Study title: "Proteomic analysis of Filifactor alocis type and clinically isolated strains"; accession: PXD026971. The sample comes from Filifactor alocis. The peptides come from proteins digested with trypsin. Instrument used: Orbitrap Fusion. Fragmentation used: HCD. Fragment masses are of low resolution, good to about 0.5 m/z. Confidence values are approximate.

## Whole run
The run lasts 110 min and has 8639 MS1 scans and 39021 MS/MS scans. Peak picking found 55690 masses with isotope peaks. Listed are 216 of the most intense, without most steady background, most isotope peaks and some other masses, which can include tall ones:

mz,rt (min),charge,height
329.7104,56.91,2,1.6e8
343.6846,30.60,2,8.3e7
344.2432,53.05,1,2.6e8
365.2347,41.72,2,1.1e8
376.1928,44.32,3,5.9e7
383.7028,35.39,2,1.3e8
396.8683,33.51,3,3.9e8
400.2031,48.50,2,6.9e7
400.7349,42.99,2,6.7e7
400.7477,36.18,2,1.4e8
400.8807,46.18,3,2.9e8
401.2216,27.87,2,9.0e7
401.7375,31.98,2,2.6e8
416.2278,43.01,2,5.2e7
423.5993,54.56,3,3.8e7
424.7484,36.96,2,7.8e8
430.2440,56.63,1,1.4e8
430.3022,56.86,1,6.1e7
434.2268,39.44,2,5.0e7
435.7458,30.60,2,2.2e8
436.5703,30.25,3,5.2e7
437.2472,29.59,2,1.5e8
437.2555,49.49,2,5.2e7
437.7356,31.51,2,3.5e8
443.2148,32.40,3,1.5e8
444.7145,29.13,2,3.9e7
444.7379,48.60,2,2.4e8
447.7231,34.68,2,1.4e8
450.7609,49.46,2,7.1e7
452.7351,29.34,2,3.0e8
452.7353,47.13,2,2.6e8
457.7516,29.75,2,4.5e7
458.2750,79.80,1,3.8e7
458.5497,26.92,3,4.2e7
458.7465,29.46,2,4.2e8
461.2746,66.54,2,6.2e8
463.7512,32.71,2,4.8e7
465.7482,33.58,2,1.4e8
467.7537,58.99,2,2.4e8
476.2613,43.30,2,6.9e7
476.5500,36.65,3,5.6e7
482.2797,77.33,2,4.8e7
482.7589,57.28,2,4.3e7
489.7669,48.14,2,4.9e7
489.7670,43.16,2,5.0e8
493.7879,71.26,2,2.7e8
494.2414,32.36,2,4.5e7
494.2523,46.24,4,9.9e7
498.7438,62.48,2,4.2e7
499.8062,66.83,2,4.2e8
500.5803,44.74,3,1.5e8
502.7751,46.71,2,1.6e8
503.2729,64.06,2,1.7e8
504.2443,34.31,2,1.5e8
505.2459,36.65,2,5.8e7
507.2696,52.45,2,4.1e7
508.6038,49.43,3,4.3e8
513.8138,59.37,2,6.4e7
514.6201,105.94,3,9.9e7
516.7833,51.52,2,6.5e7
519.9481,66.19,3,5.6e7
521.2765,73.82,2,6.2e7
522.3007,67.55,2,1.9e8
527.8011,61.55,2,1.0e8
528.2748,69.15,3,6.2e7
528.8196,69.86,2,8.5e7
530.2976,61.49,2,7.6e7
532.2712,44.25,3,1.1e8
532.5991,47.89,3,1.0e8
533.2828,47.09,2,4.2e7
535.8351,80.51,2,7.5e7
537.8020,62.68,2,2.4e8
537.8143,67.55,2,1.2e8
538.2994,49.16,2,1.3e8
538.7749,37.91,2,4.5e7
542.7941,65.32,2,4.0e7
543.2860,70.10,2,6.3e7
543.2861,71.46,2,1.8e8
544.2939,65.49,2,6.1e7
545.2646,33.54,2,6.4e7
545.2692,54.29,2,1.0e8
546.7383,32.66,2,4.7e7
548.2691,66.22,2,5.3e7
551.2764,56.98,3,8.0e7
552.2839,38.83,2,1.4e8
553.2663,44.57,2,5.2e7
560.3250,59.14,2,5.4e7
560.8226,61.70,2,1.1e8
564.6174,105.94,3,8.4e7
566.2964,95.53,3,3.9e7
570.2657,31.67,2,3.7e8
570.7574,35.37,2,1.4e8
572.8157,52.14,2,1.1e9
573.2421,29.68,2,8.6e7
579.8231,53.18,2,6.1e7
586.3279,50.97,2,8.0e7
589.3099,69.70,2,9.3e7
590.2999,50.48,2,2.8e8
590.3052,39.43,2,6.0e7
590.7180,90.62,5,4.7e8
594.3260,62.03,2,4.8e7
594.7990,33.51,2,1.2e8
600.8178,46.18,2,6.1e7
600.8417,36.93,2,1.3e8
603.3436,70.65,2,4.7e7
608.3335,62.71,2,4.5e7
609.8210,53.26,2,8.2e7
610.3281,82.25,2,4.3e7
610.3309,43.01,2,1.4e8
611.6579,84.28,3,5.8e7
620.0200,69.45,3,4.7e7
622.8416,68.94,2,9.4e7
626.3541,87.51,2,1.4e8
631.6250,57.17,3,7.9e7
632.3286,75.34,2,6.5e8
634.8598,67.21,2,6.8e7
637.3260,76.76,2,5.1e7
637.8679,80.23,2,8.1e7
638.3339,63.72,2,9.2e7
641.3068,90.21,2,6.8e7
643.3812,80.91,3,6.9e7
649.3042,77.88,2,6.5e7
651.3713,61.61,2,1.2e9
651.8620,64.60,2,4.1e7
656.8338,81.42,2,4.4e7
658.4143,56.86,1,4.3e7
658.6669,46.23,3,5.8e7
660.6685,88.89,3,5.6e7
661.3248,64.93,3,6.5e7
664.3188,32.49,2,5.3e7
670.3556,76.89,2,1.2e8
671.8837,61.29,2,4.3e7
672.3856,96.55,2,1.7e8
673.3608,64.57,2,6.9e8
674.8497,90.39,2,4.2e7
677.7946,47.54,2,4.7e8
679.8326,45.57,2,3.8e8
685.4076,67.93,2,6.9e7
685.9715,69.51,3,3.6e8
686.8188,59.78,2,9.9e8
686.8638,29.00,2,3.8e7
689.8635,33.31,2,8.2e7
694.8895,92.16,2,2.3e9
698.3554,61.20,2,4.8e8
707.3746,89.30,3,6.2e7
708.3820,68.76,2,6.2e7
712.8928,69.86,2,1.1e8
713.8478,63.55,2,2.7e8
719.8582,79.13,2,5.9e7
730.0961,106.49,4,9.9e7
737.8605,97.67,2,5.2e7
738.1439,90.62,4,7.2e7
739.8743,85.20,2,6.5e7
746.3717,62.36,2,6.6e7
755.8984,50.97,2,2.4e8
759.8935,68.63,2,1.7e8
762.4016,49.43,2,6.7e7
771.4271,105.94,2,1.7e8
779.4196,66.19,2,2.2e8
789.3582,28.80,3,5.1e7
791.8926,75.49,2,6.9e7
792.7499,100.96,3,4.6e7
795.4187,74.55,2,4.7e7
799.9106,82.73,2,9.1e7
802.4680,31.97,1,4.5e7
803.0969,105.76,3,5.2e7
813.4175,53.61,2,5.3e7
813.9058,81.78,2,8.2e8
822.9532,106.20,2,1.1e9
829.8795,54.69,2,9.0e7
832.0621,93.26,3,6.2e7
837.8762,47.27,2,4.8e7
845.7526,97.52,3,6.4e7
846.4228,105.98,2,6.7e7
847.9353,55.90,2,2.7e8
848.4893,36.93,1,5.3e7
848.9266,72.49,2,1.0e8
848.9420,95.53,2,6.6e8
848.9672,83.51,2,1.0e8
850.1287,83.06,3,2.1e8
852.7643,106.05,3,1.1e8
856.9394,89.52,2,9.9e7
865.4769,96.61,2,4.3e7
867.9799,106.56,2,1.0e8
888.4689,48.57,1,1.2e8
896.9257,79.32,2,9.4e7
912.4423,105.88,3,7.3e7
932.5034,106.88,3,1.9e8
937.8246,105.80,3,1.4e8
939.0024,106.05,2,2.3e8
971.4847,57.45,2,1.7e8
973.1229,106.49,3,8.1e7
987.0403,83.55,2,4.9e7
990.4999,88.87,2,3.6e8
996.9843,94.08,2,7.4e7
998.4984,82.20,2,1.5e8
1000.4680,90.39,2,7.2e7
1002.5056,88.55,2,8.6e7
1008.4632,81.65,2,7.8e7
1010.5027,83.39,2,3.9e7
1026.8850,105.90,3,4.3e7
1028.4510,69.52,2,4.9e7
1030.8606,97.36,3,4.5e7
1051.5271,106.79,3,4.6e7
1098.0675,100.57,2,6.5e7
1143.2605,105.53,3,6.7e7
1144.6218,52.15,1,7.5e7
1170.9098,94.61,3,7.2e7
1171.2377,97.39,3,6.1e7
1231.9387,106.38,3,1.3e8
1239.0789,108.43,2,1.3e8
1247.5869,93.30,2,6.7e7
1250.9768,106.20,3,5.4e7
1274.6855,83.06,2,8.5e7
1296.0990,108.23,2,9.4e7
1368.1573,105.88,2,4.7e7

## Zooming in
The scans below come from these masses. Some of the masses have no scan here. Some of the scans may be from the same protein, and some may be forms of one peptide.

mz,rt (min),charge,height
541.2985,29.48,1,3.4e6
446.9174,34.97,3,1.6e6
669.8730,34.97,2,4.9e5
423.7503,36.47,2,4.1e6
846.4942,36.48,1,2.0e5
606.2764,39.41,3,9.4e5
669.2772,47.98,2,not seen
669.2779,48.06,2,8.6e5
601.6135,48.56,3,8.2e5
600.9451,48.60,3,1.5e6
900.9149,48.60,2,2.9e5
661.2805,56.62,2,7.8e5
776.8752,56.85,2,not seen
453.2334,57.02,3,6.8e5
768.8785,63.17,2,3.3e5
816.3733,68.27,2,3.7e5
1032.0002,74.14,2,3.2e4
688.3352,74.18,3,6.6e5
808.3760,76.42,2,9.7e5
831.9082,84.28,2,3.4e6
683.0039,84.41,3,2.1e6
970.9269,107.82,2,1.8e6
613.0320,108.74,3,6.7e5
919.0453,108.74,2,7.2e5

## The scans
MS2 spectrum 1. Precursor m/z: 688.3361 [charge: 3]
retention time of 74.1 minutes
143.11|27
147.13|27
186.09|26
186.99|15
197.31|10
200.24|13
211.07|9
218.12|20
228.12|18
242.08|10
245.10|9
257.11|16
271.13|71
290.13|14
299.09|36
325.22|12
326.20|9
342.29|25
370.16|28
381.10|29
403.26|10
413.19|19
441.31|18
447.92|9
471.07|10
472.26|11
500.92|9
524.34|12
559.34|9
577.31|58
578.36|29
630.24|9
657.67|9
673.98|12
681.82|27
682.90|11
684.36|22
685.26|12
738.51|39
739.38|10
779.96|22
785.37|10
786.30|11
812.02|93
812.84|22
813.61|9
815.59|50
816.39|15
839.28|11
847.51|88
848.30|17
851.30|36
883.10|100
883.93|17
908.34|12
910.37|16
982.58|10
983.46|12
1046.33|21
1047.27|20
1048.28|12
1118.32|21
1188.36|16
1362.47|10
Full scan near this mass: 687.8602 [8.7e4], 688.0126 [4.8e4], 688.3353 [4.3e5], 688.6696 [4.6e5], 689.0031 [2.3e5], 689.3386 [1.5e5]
Sequences that fit:
1) AGGLAAFIDAEHAM[+15.9949]DPVYAK	99%
Peak annotations:
| m/z | ion |
|---|---|
| 147.13 | y1 |
| 186.09 | b3 |
| 218.12 | y2 |
| 271.13 | a4 |
| 299.09 | b4 |
| 370.16 | b5 |
| 381.10 | y3 |
| 413.19 | a6 |
| 441.31 | b6 |
| 524.34 | y9++ |
| 559.34 | y5-H2O |
| 577.31 | y5 |
| 578.36 | y5 isotope |
| 681.82 | y12++ |
| 738.51 | y13++ |
| 812.02 | y14++ |
| 839.28 | y7 |
| 847.51 | y15++ |
| 883.10 | y16++ |
| 910.37 | y8 |
| 1362.47 | y12 |

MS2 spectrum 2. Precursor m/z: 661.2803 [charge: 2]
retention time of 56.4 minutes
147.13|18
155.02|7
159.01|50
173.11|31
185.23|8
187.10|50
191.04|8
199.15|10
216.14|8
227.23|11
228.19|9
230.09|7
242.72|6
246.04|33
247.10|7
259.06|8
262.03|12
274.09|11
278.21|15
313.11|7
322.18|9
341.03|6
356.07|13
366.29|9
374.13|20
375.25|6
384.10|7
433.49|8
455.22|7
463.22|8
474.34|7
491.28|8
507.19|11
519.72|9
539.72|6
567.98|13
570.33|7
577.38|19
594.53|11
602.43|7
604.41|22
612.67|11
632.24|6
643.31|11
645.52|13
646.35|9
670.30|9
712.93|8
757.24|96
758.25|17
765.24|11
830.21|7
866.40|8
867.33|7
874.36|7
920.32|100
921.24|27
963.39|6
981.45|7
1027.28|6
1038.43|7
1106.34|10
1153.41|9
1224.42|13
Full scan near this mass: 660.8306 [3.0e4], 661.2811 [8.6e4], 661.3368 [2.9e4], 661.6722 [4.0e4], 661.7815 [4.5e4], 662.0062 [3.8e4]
Sequences that fit:
1) AGSWYSYNDMK	99%
Peak annotations:
| m/z | ion |
|---|---|
| 147.13 | y1 |
| 159.01 | immonium W |
| 216.14 | b3 |
| 278.21 | y2 |
| 374.13 | a4 |
| 384.10 | b4-H2O |
| 507.19 | y4 |
| 670.30 | y5 |
| 757.24 | y6 |
| 758.25 | y6 isotope |
| 920.32 | y7 |
| 921.24 | y7 isotope |
| 1027.28 | b9-NH3 |
| 1106.34 | y8 |

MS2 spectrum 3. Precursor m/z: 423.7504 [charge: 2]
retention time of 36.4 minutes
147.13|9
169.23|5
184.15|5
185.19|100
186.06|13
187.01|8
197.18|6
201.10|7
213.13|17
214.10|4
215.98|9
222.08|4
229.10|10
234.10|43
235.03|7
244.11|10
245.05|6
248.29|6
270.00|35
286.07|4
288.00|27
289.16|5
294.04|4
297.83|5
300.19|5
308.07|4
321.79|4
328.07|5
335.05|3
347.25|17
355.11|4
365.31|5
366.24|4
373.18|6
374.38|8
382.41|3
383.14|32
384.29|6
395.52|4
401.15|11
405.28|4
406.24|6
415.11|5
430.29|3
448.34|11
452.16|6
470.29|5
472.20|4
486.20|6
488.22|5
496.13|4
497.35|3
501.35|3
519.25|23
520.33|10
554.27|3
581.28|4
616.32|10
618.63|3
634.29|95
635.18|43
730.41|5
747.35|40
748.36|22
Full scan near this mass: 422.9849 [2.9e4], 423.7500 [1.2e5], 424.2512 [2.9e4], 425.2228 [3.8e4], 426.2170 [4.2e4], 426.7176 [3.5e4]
Sequences that fit:
1) VLDATISK	99%
Peak annotations:
| m/z | ion |
|---|---|
| 147.13 | y1 |
| 185.19 | a2 |
| 213.13 | b2 |
| 234.10 | y2 |
| 300.19 | a3 |
| 328.07 | b3 |
| 347.25 | y3 |
| 374.38 | y7++ |
| 430.29 | y4-H2O |
| 448.34 | y4 |
| 472.20 | a5 |
| 501.35 | y5-H2O |
| 519.25 | y5 |
| 520.33 | y5 isotope |
| 616.32 | y6-H2O |
| 634.29 | y6 |
| 635.18 | y6 isotope |
| 730.41 | y7-NH3 |
| 747.35 | y7 |
| 748.36 | y7 isotope |

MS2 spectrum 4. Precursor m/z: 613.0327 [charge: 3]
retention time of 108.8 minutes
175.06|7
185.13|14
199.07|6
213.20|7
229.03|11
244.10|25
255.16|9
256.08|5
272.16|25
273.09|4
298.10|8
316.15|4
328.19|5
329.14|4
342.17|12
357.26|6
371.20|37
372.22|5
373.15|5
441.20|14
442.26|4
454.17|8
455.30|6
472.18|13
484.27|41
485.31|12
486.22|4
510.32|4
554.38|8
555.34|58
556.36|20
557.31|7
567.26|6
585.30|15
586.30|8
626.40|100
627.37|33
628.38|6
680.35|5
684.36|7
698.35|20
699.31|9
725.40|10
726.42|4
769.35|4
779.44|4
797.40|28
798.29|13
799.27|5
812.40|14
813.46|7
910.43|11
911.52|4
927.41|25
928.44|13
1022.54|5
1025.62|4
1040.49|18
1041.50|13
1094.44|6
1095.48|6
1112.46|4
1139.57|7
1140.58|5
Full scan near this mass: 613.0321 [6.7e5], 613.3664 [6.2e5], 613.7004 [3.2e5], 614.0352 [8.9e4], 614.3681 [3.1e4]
Sequences that fit:
1) SGVIDILVIDSVAALVPR	99%
Peak annotations:
| m/z | ion |
|---|---|
| 175.06 | y1 |
| 244.10 | b3 |
| 255.16 | y2-NH3 |
| 272.16 | y2 |
| 357.26 | b4 |
| 371.20 | y3 |
| 372.22 | y3 isotope |
| 454.17 | b5-H2O |
| 472.18 | b5 |
| 484.27 | y4 |
| 485.31 | y4 isotope |
| 555.34 | y5 |
| 556.36 | y5 isotope |
| 567.26 | b6-H2O |
| 585.30 | b6 |
| 626.40 | y6 |
| 627.37 | y6 isotope |
| 680.35 | b7-H2O |
| 698.35 | b7 |
| 699.31 | b7 isotope |
| 725.40 | y7 |
| 726.42 | y7 isotope |
| 779.44 | b8-H2O |
| 797.40 | b8 or y15++ |
| 812.40 | y8 |
| 813.46 | y8 isotope |
| 910.43 | b9 or y9-NH3 |
| 927.41 | y9 |
| 928.44 | y9 isotope |
| 1022.54 | y10-H2O |
| 1025.62 | b10 |
| 1040.49 | y10 |
| 1041.50 | y10 isotope |
| 1112.46 | b11 |
| 1139.57 | y11 |
| 1140.58 | y11 isotope |

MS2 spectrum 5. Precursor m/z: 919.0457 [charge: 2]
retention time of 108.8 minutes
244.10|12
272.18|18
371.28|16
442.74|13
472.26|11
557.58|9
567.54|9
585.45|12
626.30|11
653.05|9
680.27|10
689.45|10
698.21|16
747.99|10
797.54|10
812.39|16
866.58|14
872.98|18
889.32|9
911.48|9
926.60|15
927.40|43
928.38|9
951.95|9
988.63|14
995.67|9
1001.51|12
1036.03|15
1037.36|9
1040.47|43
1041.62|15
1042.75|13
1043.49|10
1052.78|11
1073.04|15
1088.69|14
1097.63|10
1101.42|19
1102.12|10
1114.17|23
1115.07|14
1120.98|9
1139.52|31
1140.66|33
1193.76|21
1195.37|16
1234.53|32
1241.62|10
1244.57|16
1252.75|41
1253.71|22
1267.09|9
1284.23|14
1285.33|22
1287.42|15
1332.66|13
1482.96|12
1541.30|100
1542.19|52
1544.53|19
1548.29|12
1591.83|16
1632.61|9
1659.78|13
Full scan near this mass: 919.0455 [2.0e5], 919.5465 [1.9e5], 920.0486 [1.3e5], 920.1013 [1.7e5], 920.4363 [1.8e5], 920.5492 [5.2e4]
The same neutral mass as scan 4, in a different charge state and at about the same time. The peaks in common include that scan's b7, y2, y3, y6, y8, y9, y10 and y11.
Sequences that fit:
1) SGVIDILVIDSVAALVPR	99%
Peak annotations:
| m/z | ion |
|---|---|
| 244.10 | b3 |
| 272.18 | y2 |
| 371.28 | y3 |
| 472.26 | b5 |
| 585.45 | b6 |
| 626.30 | y6 |
| 680.27 | b7-H2O |
| 698.21 | b7 |
| 797.54 | b8 or y15++ |
| 812.39 | y8 |
| 927.40 | y9 |
| 928.38 | y9 isotope |
| 1040.47 | y10 |
| 1041.62 | y10 isotope |
| 1139.52 | y11 |
| 1252.75 | y12 |
| 1253.71 | y12 isotope |

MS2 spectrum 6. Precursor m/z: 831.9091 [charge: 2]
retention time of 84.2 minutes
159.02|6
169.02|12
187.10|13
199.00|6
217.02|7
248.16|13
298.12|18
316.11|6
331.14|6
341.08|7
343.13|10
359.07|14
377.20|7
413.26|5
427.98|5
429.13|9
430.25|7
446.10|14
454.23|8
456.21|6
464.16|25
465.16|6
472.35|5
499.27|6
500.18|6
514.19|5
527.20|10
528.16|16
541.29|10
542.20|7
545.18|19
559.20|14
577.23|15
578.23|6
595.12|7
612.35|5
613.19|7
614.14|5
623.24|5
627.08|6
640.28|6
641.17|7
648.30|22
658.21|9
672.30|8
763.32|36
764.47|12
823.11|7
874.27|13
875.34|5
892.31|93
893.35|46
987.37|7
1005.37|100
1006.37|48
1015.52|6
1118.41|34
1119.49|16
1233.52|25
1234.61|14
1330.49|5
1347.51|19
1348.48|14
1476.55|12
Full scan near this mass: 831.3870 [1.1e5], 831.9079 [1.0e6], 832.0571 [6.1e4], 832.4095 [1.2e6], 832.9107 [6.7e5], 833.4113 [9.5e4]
Sequences that fit:
1) VSENDLIEDALSETK	99%
Peak annotations:
| m/z | ion |
|---|---|
| 159.02 | a2 |
| 169.02 | b2-H2O |
| 187.10 | b2 |
| 248.16 | y2 |
| 298.12 | b3-H2O |
| 316.11 | b3 |
| 359.07 | y3-H2O |
| 377.20 | y3 |
| 446.10 | y4-H2O |
| 464.16 | y4 |
| 465.16 | y4 isotope |
| 527.20 | b5-H2O |
| 528.16 | b5-NH3 |
| 545.18 | b5 |
| 559.20 | y5-H2O |
| 577.23 | y5 |
| 578.23 | y5 isotope |
| 640.28 | b6-H2O |
| 641.17 | b6-NH3 |
| 648.30 | y6 |
| 658.21 | b6 |
| 763.32 | y7 |
| 764.47 | y7 isotope |
| 874.27 | y8-H2O |
| 892.31 | y8 |
| 893.35 | y8 isotope |
| 1005.37 | y9 |
| 1006.37 | y9 isotope |
| 1015.52 | b9 |
| 1118.41 | y10 |
| 1119.49 | y10 isotope |
| 1233.52 | y11 |
| 1234.61 | y11 isotope |
| 1330.49 | y12-NH3 |
| 1347.51 | y12 |
| 1348.48 | y12 isotope |
| 1476.55 | y13 |

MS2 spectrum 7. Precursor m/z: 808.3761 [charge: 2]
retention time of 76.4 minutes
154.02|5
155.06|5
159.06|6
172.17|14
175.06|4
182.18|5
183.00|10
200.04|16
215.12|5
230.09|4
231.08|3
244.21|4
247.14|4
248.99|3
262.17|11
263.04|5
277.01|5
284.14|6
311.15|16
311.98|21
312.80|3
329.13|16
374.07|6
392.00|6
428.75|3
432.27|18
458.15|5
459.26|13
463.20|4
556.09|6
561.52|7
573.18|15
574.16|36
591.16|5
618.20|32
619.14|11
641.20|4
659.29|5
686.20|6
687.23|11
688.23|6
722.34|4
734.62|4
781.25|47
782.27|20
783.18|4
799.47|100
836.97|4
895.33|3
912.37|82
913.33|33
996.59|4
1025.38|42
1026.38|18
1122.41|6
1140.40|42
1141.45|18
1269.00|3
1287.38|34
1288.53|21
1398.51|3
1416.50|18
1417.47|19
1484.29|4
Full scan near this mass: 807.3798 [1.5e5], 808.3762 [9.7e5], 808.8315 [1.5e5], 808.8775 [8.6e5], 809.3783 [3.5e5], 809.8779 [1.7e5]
Sequences that fit:
1) QAEFDIMYGEGISR	99%
Peak annotations:
| m/z | ion |
|---|---|
| 175.06 | y1 |
| 183.00 | b2-NH3 |
| 200.04 | b2 |
| 262.17 | y2 |
| 311.15 | b3-H2O |
| 311.98 | b3-NH3 |
| 329.13 | b3 |
| 432.27 | y4 |
| 458.15 | b4-H2O |
| 573.18 | b5-H2O |
| 574.16 | b5-NH3 |
| 591.16 | b5 |
| 618.20 | y6 |
| 619.14 | y6 isotope |
| 686.20 | b6-H2O |
| 687.23 | b6-NH3 |
| 688.23 | b6-NH3 isotope |
| 781.25 | y7 |
| 782.27 | y7 isotope |
| 799.47 | precursor-H2O++ |
| 895.33 | y8-NH3 |
| 912.37 | y8 |
| 913.33 | y8 isotope |
| 1025.38 | y9 |
| 1026.38 | y9 isotope |
| 1122.41 | y10-H2O |
| 1140.40 | y10 |
| 1141.45 | y10 isotope |
| 1287.38 | y11 |
| 1288.53 | y11 isotope |
| 1398.51 | y12-H2O |
| 1416.50 | y12 |
| 1417.47 | y12 isotope |

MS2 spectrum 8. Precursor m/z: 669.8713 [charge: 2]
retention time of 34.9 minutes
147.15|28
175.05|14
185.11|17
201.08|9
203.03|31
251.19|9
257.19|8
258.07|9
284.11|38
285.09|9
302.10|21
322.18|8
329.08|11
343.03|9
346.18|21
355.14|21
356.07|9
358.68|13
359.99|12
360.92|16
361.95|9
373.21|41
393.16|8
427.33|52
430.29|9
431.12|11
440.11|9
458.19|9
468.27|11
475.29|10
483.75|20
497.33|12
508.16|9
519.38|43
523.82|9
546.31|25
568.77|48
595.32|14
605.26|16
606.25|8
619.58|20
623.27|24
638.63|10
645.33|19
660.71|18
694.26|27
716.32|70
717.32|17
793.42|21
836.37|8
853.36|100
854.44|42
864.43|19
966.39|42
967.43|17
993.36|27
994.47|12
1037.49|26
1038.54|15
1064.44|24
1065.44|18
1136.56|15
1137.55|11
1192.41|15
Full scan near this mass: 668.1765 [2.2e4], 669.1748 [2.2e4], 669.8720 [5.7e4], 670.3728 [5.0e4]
Sequences that fit:
1) TTVALHAVAEAQK	99%
Peak annotations:
| m/z | ion |
|---|---|
| 147.15 | y1 |
| 175.05 | a2 |
| 185.11 | b2-H2O |
| 203.03 | b2 |
| 258.07 | y2-NH3 |
| 284.11 | b3-H2O |
| 302.10 | b3 |
| 329.08 | y3-NH3 |
| 346.18 | y3 |
| 355.14 | b4-H2O |
| 358.68 | y7++ |
| 373.21 | b4 |
| 427.33 | y8++ |
| 458.19 | a5 or y4-NH3 |
| 468.27 | b5-H2O |
| 483.75 | y9++ |
| 497.33 | b10++ |
| 519.38 | y10++ |
| 546.31 | y5 |
| 568.77 | y11++ |
| 595.32 | a6 |
| 605.26 | b6-H2O |
| 623.27 | b6 |
| 645.33 | y6 |
| 660.71 | precursor-H2O++ |
| 694.26 | b7 |
| 716.32 | y7 |
| 717.32 | y7 isotope |
| 793.42 | b8 |
| 836.37 | y8-NH3 |
| 853.36 | y8 |
| 854.44 | y8 isotope |
| 864.43 | b9 |
| 966.39 | y9 |
| 967.43 | y9 isotope |
| 993.36 | b10 |
| 994.47 | b10 isotope |
| 1037.49 | y10 |
| 1038.54 | y10 isotope |
| 1064.44 | b11 |
| 1065.44 | b11 isotope |
| 1136.56 | y11 |
| 1137.55 | y11 isotope |
| 1192.41 | b12 |

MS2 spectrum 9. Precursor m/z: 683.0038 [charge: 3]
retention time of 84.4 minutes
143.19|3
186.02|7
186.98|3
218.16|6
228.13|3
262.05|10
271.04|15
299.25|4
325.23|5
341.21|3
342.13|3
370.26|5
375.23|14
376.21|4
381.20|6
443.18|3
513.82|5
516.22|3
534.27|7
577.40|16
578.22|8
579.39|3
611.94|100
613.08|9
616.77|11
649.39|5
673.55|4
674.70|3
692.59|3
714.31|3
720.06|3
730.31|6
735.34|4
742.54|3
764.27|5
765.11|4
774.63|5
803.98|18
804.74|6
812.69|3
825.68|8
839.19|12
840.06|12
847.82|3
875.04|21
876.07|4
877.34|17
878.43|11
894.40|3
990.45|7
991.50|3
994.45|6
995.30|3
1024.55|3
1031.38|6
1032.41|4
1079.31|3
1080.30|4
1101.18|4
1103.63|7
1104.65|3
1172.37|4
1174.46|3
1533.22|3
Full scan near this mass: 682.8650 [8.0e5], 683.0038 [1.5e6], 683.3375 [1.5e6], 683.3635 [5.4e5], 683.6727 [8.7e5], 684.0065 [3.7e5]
Compared with scan 1, the neutral mass is about 16.00 Da lighter. Shared peaks include that scan's b3, b4, b5, y2 and y3. Shifted by that mass, divided by the ion's charge: that scan's y8 to 894.40, y9++ to 516.22, y13++ to 730.31, y14++ to 803.98, y15++ to 839.19.
Sequences that fit:
1) AGGLAAFIDAEHAMDPVYAK	99%
Peak annotations:
| m/z | ion |
|---|---|
| 186.02 | b3 |
| 218.16 | y2 |
| 271.04 | a4 |
| 299.25 | b4 |
| 370.26 | b5 |
| 381.20 | y3 |
| 516.22 | y9++ |
| 577.40 | y5 or b12++ |
| 616.77 | y11++ |
| 730.31 | y13++ |
| 803.98 | y14++ |
| 839.19 | y15++ |
| 875.04 | y16++ |
| 877.34 | y8-NH3 |
| 878.43 | y8-NH3 isotope |
| 894.40 | y8 |
| 1031.38 | y9 |
| 1032.41 | y9 isotope |

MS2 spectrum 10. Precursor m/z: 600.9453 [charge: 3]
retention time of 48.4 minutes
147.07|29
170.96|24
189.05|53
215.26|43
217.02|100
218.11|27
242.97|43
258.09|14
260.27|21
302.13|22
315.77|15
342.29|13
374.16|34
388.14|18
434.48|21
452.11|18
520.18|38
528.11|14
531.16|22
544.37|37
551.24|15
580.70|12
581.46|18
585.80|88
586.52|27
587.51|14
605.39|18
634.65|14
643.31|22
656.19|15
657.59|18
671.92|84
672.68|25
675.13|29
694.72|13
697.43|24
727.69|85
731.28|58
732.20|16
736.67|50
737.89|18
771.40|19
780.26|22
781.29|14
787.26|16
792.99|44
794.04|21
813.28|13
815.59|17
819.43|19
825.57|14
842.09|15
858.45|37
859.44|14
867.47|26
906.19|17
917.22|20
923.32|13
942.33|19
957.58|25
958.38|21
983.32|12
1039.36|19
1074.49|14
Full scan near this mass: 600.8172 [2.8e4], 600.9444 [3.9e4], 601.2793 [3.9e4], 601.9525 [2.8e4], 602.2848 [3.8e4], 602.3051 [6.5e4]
Sequences that fit:
1) SEIEGDMGDSHVGLQAR	99%
Peak annotations:
| m/z | ion |
|---|---|
| 189.05 | a2 |
| 217.02 | b2 |
| 302.13 | a3 |
| 374.16 | y3 |
| 434.48 | y8++ |
| 520.18 | y10++ |
| 544.37 | y5 |
| 585.80 | y11++ |
| 643.31 | y6 |
| 671.92 | y13++ |
| 736.67 | y14++ |
| 780.26 | y7 |
| 781.29 | y7 isotope |
| 792.99 | y15++ |
| 867.47 | y8 |
| 1039.36 | y10 |

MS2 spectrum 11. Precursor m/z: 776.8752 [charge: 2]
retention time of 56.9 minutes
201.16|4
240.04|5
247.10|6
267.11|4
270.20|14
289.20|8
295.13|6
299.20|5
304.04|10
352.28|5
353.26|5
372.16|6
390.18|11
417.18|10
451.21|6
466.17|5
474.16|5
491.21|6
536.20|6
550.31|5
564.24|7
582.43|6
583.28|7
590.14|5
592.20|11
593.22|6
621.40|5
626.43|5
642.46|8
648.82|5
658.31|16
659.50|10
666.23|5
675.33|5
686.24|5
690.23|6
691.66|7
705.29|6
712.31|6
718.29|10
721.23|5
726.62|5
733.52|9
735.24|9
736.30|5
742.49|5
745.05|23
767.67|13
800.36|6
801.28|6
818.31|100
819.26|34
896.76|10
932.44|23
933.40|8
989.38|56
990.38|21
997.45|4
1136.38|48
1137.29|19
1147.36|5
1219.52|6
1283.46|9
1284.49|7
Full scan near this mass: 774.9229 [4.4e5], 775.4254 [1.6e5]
Sequences that fit:
1) IGVM[+15.9949]FGNPETTTGGR	99%
Peak annotations:
| m/z | ion |
|---|---|
| 270.20 | b3 |
| 289.20 | y3 |
| 372.16 | y4-H2O |
| 390.18 | y4 |
| 417.18 | b4 |
| 474.16 | y5-NH3 |
| 491.21 | y5 |
| 536.20 | a5 |
| 564.24 | b5 |
| 592.20 | y6 |
| 642.46 | y12++ |
| 718.29 | b7-NH3 |
| 721.23 | y7 |
| 735.24 | b7 |
| 736.30 | b7 isotope |
| 767.67 | precursor-H2O++ |
| 800.36 | y8-H2O |
| 818.31 | y8 |
| 819.26 | y8 isotope |
| 932.44 | y9 |
| 933.40 | y9 isotope |
| 989.38 | y10 |
| 990.38 | y10 isotope |
| 1136.38 | y11 |
| 1137.29 | y11 isotope |
| 1283.46 | y12 |
| 1284.49 | y12 isotope |

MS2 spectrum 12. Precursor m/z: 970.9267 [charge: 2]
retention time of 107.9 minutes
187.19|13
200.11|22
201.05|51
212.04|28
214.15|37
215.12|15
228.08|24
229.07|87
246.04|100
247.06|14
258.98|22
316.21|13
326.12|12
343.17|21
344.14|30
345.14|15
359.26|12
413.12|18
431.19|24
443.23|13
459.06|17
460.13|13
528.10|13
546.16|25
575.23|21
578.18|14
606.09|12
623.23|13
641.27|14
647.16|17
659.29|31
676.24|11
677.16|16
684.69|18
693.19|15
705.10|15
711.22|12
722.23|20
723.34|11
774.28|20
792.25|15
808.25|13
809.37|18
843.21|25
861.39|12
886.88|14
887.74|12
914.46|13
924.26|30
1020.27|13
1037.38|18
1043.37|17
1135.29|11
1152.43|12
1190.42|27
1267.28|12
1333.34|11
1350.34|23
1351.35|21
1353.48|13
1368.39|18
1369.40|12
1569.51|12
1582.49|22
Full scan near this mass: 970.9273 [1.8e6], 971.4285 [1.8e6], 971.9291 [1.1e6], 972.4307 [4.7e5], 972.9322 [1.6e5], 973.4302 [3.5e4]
Sequences that fit:
1) VNMDDFSDLDDTVDLNI	99%
Peak annotations:
| m/z | ion |
|---|---|
| 214.15 | b2 |
| 228.08 | y2-H2O |
| 229.07 | y2-NH3 or y4-NH3++ |
| 246.04 | y2 |
| 359.26 | y3 |
| 443.23 | b4-NH3 |
| 575.23 | b5 |
| 705.10 | b6-NH3 |
| 722.23 | b6 |
| 723.34 | b6 isotope |
| 792.25 | b7-NH3 |
| 809.37 | b7 |
| 924.26 | b8 |
| 1020.27 | b9-NH3 |
| 1037.38 | b9 |
| 1135.29 | b10-NH3 |
| 1152.43 | b10 |
| 1267.28 | b11 |
| 1350.34 | b12-H2O |
| 1351.35 | b12-H2O isotope |
| 1368.39 | b12 |
| 1369.40 | b12 isotope |
| 1582.49 | b14 |

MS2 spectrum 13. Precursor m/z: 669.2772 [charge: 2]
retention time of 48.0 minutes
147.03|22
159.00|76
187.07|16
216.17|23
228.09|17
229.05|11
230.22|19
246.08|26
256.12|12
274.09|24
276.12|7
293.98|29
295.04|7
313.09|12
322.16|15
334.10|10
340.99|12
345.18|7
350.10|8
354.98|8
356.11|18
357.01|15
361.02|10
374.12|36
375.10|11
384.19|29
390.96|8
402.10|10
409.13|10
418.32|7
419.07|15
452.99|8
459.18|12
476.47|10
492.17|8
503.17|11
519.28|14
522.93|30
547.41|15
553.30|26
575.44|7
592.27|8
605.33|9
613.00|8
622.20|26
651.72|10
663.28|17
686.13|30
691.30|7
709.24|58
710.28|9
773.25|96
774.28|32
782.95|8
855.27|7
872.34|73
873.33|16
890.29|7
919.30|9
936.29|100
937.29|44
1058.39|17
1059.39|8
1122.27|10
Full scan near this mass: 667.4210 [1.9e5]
Relative to scan 2, the neutral mass is about 15.99 Da heavier. Shared peaks include scan 2's b3 and y1. Moved by the same mass: scan 2's y2 to 293.98, y4 to 522.93, y5 to 686.13, y6 to 773.25, y7 to 936.29.
Sequences that fit:
1) AGSWYSYNDM[+15.9949]K	99%
Peak annotations:
| m/z | ion |
|---|---|
| 147.03 | y1 |
| 159.00 | immonium W |
| 216.17 | b3 |
| 276.12 | y2-H2O |
| 293.98 | y2 |
| 374.12 | a4 |
| 384.19 | b4-H2O |
| 390.96 | y3-H2O |
| 402.10 | b4 |
| 409.13 | y3 |
| 522.93 | y4 |
| 605.33 | y9++ |
| 686.13 | y5 |
| 773.25 | y6 |
| 774.28 | y6 isotope |
| 919.30 | y7-NH3 |
| 936.29 | y7 |
| 937.29 | y7 isotope |
| 1122.27 | y8 |

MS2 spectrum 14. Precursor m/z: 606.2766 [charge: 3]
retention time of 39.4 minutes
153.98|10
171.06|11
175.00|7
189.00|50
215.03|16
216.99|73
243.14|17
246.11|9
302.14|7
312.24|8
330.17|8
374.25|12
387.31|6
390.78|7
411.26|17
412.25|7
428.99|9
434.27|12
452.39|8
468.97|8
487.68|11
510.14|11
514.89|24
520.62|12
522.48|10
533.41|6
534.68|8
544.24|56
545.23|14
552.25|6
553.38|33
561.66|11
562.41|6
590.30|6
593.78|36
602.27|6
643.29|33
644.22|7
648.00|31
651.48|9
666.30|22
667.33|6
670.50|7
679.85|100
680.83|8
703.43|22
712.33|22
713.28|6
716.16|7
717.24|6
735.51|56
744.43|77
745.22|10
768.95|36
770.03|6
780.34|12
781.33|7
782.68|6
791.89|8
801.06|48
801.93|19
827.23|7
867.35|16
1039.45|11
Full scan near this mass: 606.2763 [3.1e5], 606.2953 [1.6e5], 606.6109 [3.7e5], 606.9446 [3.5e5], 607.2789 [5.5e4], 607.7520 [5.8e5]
Compared with scan 10, this peptide measures about 15.99 Da heavier. The peaks in common include scan 10's y3, y5, y6, y7, y8, y8++, y10 and y10++. Moved by the same mass, divided by the ion's charge: scan 10's y11++ to 593.78, y13++ to 679.85, y14++ to 744.43, y15++ to 801.06.
Sequences that fit:
1) SEIEGDM[+15.9949]GDSHVGLQAR	99%
Peak annotations:
| m/z | ion |
|---|---|
| 175.00 | y1 |
| 189.00 | a2 |
| 216.99 | b2 |
| 246.11 | y2 |
| 302.14 | a3 |
| 330.17 | b3 |
| 374.25 | y3 |
| 434.27 | y8++ |
| 510.14 | b10-H2O++ |
| 520.62 | y10++ |
| 544.24 | y5 |
| 545.23 | y5 isotope |
| 593.78 | y11++ |
| 643.29 | y6 |
| 644.22 | y6 isotope |
| 651.48 | y12++ |
| 679.85 | y13++ |
| 744.43 | y14++ |
| 780.34 | y7 |
| 781.33 | y7 isotope |
| 791.89 | y15-H2O++ |
| 801.06 | y15++ |
| 867.35 | y8 |
| 1039.45 | y10 |

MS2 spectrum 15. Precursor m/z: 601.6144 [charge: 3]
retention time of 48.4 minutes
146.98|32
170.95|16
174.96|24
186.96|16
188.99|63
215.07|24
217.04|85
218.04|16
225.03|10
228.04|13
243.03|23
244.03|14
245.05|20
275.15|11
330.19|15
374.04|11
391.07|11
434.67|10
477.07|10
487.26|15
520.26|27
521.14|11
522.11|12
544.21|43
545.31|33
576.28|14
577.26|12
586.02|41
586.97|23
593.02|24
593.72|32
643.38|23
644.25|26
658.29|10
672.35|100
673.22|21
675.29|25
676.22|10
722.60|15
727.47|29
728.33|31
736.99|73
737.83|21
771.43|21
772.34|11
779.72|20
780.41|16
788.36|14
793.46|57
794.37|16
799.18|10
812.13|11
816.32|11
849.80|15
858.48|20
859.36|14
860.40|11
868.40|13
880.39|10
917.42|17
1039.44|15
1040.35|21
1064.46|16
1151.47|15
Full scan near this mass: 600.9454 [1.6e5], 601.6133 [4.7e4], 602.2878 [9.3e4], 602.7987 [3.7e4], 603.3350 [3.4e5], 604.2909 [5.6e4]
Sequences that fit:
1) SEIEGDMGDSHVGLQAR isolated at M+2	99%
Peak annotations:
| m/z | ion |
|---|---|
| 174.96 | y1 |
| 188.99 | a2 |
| 217.04 | b2 |
| 228.04 | y2-H2O |
| 330.19 | b3 |
| 374.04 | y3 |
| 391.07 | y11+++ or y7++ |
| 434.67 | y8++ |
| 487.26 | y4 |
| 520.26 | y10++ |
| 544.21 | y5 |
| 586.02 | y11++ |
| 643.38 | y6 or y12++ |
| 780.41 | y7 |
| 1039.44 | y10 |

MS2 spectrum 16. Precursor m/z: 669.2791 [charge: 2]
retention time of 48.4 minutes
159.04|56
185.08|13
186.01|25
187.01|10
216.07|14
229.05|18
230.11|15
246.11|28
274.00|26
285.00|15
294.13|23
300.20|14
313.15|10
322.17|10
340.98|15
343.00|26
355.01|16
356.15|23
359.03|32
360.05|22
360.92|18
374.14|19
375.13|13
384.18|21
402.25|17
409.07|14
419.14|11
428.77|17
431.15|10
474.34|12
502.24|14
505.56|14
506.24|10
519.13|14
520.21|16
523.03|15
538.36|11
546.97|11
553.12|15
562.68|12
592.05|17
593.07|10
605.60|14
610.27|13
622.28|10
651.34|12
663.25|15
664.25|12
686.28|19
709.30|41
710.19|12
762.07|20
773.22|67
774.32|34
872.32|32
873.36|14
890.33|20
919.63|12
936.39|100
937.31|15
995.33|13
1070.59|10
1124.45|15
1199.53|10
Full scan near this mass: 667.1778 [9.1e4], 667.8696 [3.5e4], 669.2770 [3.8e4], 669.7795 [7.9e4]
Same precursor as scan 13 and at about the same time. The peaks in common include that scan's b3, b4, y2, y3, y5, y6 and y7.
Sequences that fit:
1) AGSWYSYNDM[+15.9949]K	99%
Peak annotations:
| m/z | ion |
|---|---|
| 159.04 | immonium W |
| 216.07 | b3 |
| 294.13 | y2 |
| 374.14 | a4 |
| 384.18 | b4-H2O |
| 402.25 | b4 |
| 409.07 | y3 |
| 506.24 | y4-NH3 |
| 686.28 | y5 |
| 773.22 | y6 |
| 774.32 | y6 isotope |
| 936.39 | y7 |
| 937.31 | y7 isotope |

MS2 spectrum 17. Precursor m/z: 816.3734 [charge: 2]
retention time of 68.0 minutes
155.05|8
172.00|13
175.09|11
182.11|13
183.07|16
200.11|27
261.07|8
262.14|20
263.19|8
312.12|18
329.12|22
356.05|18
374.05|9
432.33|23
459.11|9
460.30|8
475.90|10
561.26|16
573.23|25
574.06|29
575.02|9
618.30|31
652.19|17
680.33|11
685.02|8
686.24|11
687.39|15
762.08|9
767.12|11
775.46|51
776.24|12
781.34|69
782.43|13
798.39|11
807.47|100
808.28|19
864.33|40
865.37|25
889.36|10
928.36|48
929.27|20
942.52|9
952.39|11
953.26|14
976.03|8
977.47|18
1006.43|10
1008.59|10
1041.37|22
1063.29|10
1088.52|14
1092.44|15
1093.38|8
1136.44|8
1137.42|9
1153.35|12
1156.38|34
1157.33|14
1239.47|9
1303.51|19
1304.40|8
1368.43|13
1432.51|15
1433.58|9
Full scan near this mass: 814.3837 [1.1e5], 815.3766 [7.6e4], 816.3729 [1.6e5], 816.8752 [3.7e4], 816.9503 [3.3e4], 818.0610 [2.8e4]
Relative to scan 7, the neutral mass is about 15.99 Da heavier. Shared peaks include scan 7's b2, b3, y1, y2, y4, y6 and y7. Moved by the same mass: that scan's y8 to 928.36, y9 to 1041.37, y10 to 1156.38, y11 to 1303.51, y12 to 1432.51.
Sequences that fit:
1) QAEFDIM[+15.9949]YGEGISR	99%
Peak annotations:
| m/z | ion |
|---|---|
| 172.00 | a2 |
| 175.09 | y1 |
| 182.11 | b2-H2O |
| 183.07 | b2-NH3 |
| 200.11 | b2 |
| 262.14 | y2 |
| 312.12 | b3-NH3 |
| 329.12 | b3 |
| 432.33 | y4 |
| 459.11 | b4-NH3 |
| 561.26 | y5 |
| 573.23 | b5-H2O |
| 618.30 | y6 |
| 652.19 | y11++ |
| 686.24 | b6-H2O |
| 687.39 | b6-NH3 |
| 781.34 | y7 |
| 782.43 | y7 isotope |
| 807.47 | precursor-H2O++ |
| 928.36 | y8 |
| 929.27 | y8 isotope |
| 1041.37 | y9 |
| 1156.38 | y10 |
| 1157.33 | y10 isotope |
| 1239.47 | b11-H2O |
| 1303.51 | y11 |
| 1304.40 | y11 isotope |
| 1432.51 | y12 |
| 1433.58 | y12 isotope |

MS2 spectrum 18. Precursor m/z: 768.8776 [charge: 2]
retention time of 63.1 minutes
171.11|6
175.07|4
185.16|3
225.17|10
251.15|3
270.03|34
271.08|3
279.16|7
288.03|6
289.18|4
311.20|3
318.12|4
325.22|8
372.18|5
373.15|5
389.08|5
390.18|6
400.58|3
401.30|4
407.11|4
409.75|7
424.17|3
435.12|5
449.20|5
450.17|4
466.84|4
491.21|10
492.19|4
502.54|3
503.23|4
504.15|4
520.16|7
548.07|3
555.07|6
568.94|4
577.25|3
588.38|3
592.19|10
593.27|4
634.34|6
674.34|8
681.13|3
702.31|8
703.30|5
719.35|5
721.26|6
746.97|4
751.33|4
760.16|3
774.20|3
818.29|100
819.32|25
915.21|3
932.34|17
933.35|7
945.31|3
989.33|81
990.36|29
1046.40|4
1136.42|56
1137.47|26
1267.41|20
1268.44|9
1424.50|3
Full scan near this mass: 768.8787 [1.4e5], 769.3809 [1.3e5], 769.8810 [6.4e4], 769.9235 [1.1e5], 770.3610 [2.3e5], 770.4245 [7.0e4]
Against scan 11, this peptide measures about 16.00 Da lighter. The peaks in common include that scan's y4, y5, y6, y7, y8, y9, y10 and y11. Moved by the same mass, divided by the ion's charge: that scan's b5 to 548.07, b7 to 719.35, y12 to 1267.41, y12++ to 634.34.
Sequences that fit:
1) IGVMFGNPETTTGGR	99%
Peak annotations:
| m/z | ion |
|---|---|
| 171.11 | b2 |
| 175.07 | y1 |
| 270.03 | b3 |
| 372.18 | y4-H2O |
| 390.18 | y4 |
| 409.75 | y8++ |
| 491.21 | y5 |
| 492.19 | y5 isotope |
| 520.16 | a5 |
| 548.07 | b5 |
| 577.25 | a6 |
| 592.19 | y6 |
| 593.27 | y6 isotope |
| 634.34 | y12++ |
| 702.31 | b7-NH3 |
| 719.35 | b7 |
| 721.26 | y7 |
| 818.29 | y8 |
| 819.32 | y8 isotope |
| 932.34 | y9 |
| 933.35 | y9 isotope |
| 945.31 | b9 |
| 989.33 | y10 |
| 990.36 | y10 isotope |
| 1046.40 | b10 |
| 1136.42 | y11 |
| 1137.47 | y11 isotope |
| 1267.41 | y12 |
| 1268.44 | y12 isotope |

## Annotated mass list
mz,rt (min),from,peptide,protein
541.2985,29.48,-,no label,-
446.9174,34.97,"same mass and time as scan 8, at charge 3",TTVALHAVAEAQK,recA
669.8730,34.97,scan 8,TTVALHAVAEAQK,recA
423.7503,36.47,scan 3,VLDATISK,recA
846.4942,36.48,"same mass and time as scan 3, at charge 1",VLDATISK,recA
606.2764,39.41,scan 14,SEIEGDM[+15.9949]GDSHVGLQAR,recA
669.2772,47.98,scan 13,AGSWYSYNDM[+15.9949]K,recA
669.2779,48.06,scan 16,AGSWYSYNDM[+15.9949]K,recA
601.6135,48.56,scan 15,SEIEGDMGDSHVGLQAR isolated at M+2,recA
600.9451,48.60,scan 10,SEIEGDMGDSHVGLQAR,recA
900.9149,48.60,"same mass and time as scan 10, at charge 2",SEIEGDMGDSHVGLQAR,recA
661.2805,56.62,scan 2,AGSWYSYNDMK,recA
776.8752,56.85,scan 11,IGVM[+15.9949]FGNPETTTGGR,recA
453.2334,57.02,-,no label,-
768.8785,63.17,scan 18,IGVMFGNPETTTGGR,recA
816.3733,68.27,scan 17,QAEFDIM[+15.9949]YGEGISR,recA
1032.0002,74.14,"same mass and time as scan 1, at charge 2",AGGLAAFIDAEHAM[+15.9949]DPVYAK,recA
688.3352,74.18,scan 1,AGGLAAFIDAEHAM[+15.9949]DPVYAK,recA
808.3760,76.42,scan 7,QAEFDIMYGEGISR,recA
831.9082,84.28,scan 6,VSENDLIEDALSETK,recA
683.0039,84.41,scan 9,AGGLAAFIDAEHAMDPVYAK,recA
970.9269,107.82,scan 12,VNMDDFSDLDDTVDLNI,recA
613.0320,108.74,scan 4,SGVIDILVIDSVAALVPR,recA
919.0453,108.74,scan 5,SGVIDILVIDSVAALVPR,recA

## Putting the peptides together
- Scans 1, 2, 3, 4, 5, 6, 7, 8, 9, 10, 11, 12, 13, 14, 15, 16, 17 and 18: 10 peptides of Protein RecA (recA, D6GS00). These scans cover residues 24-31, 88-120, 150-184, 214-228, 272-285, 302-312 and 347-378 of its 378 residues.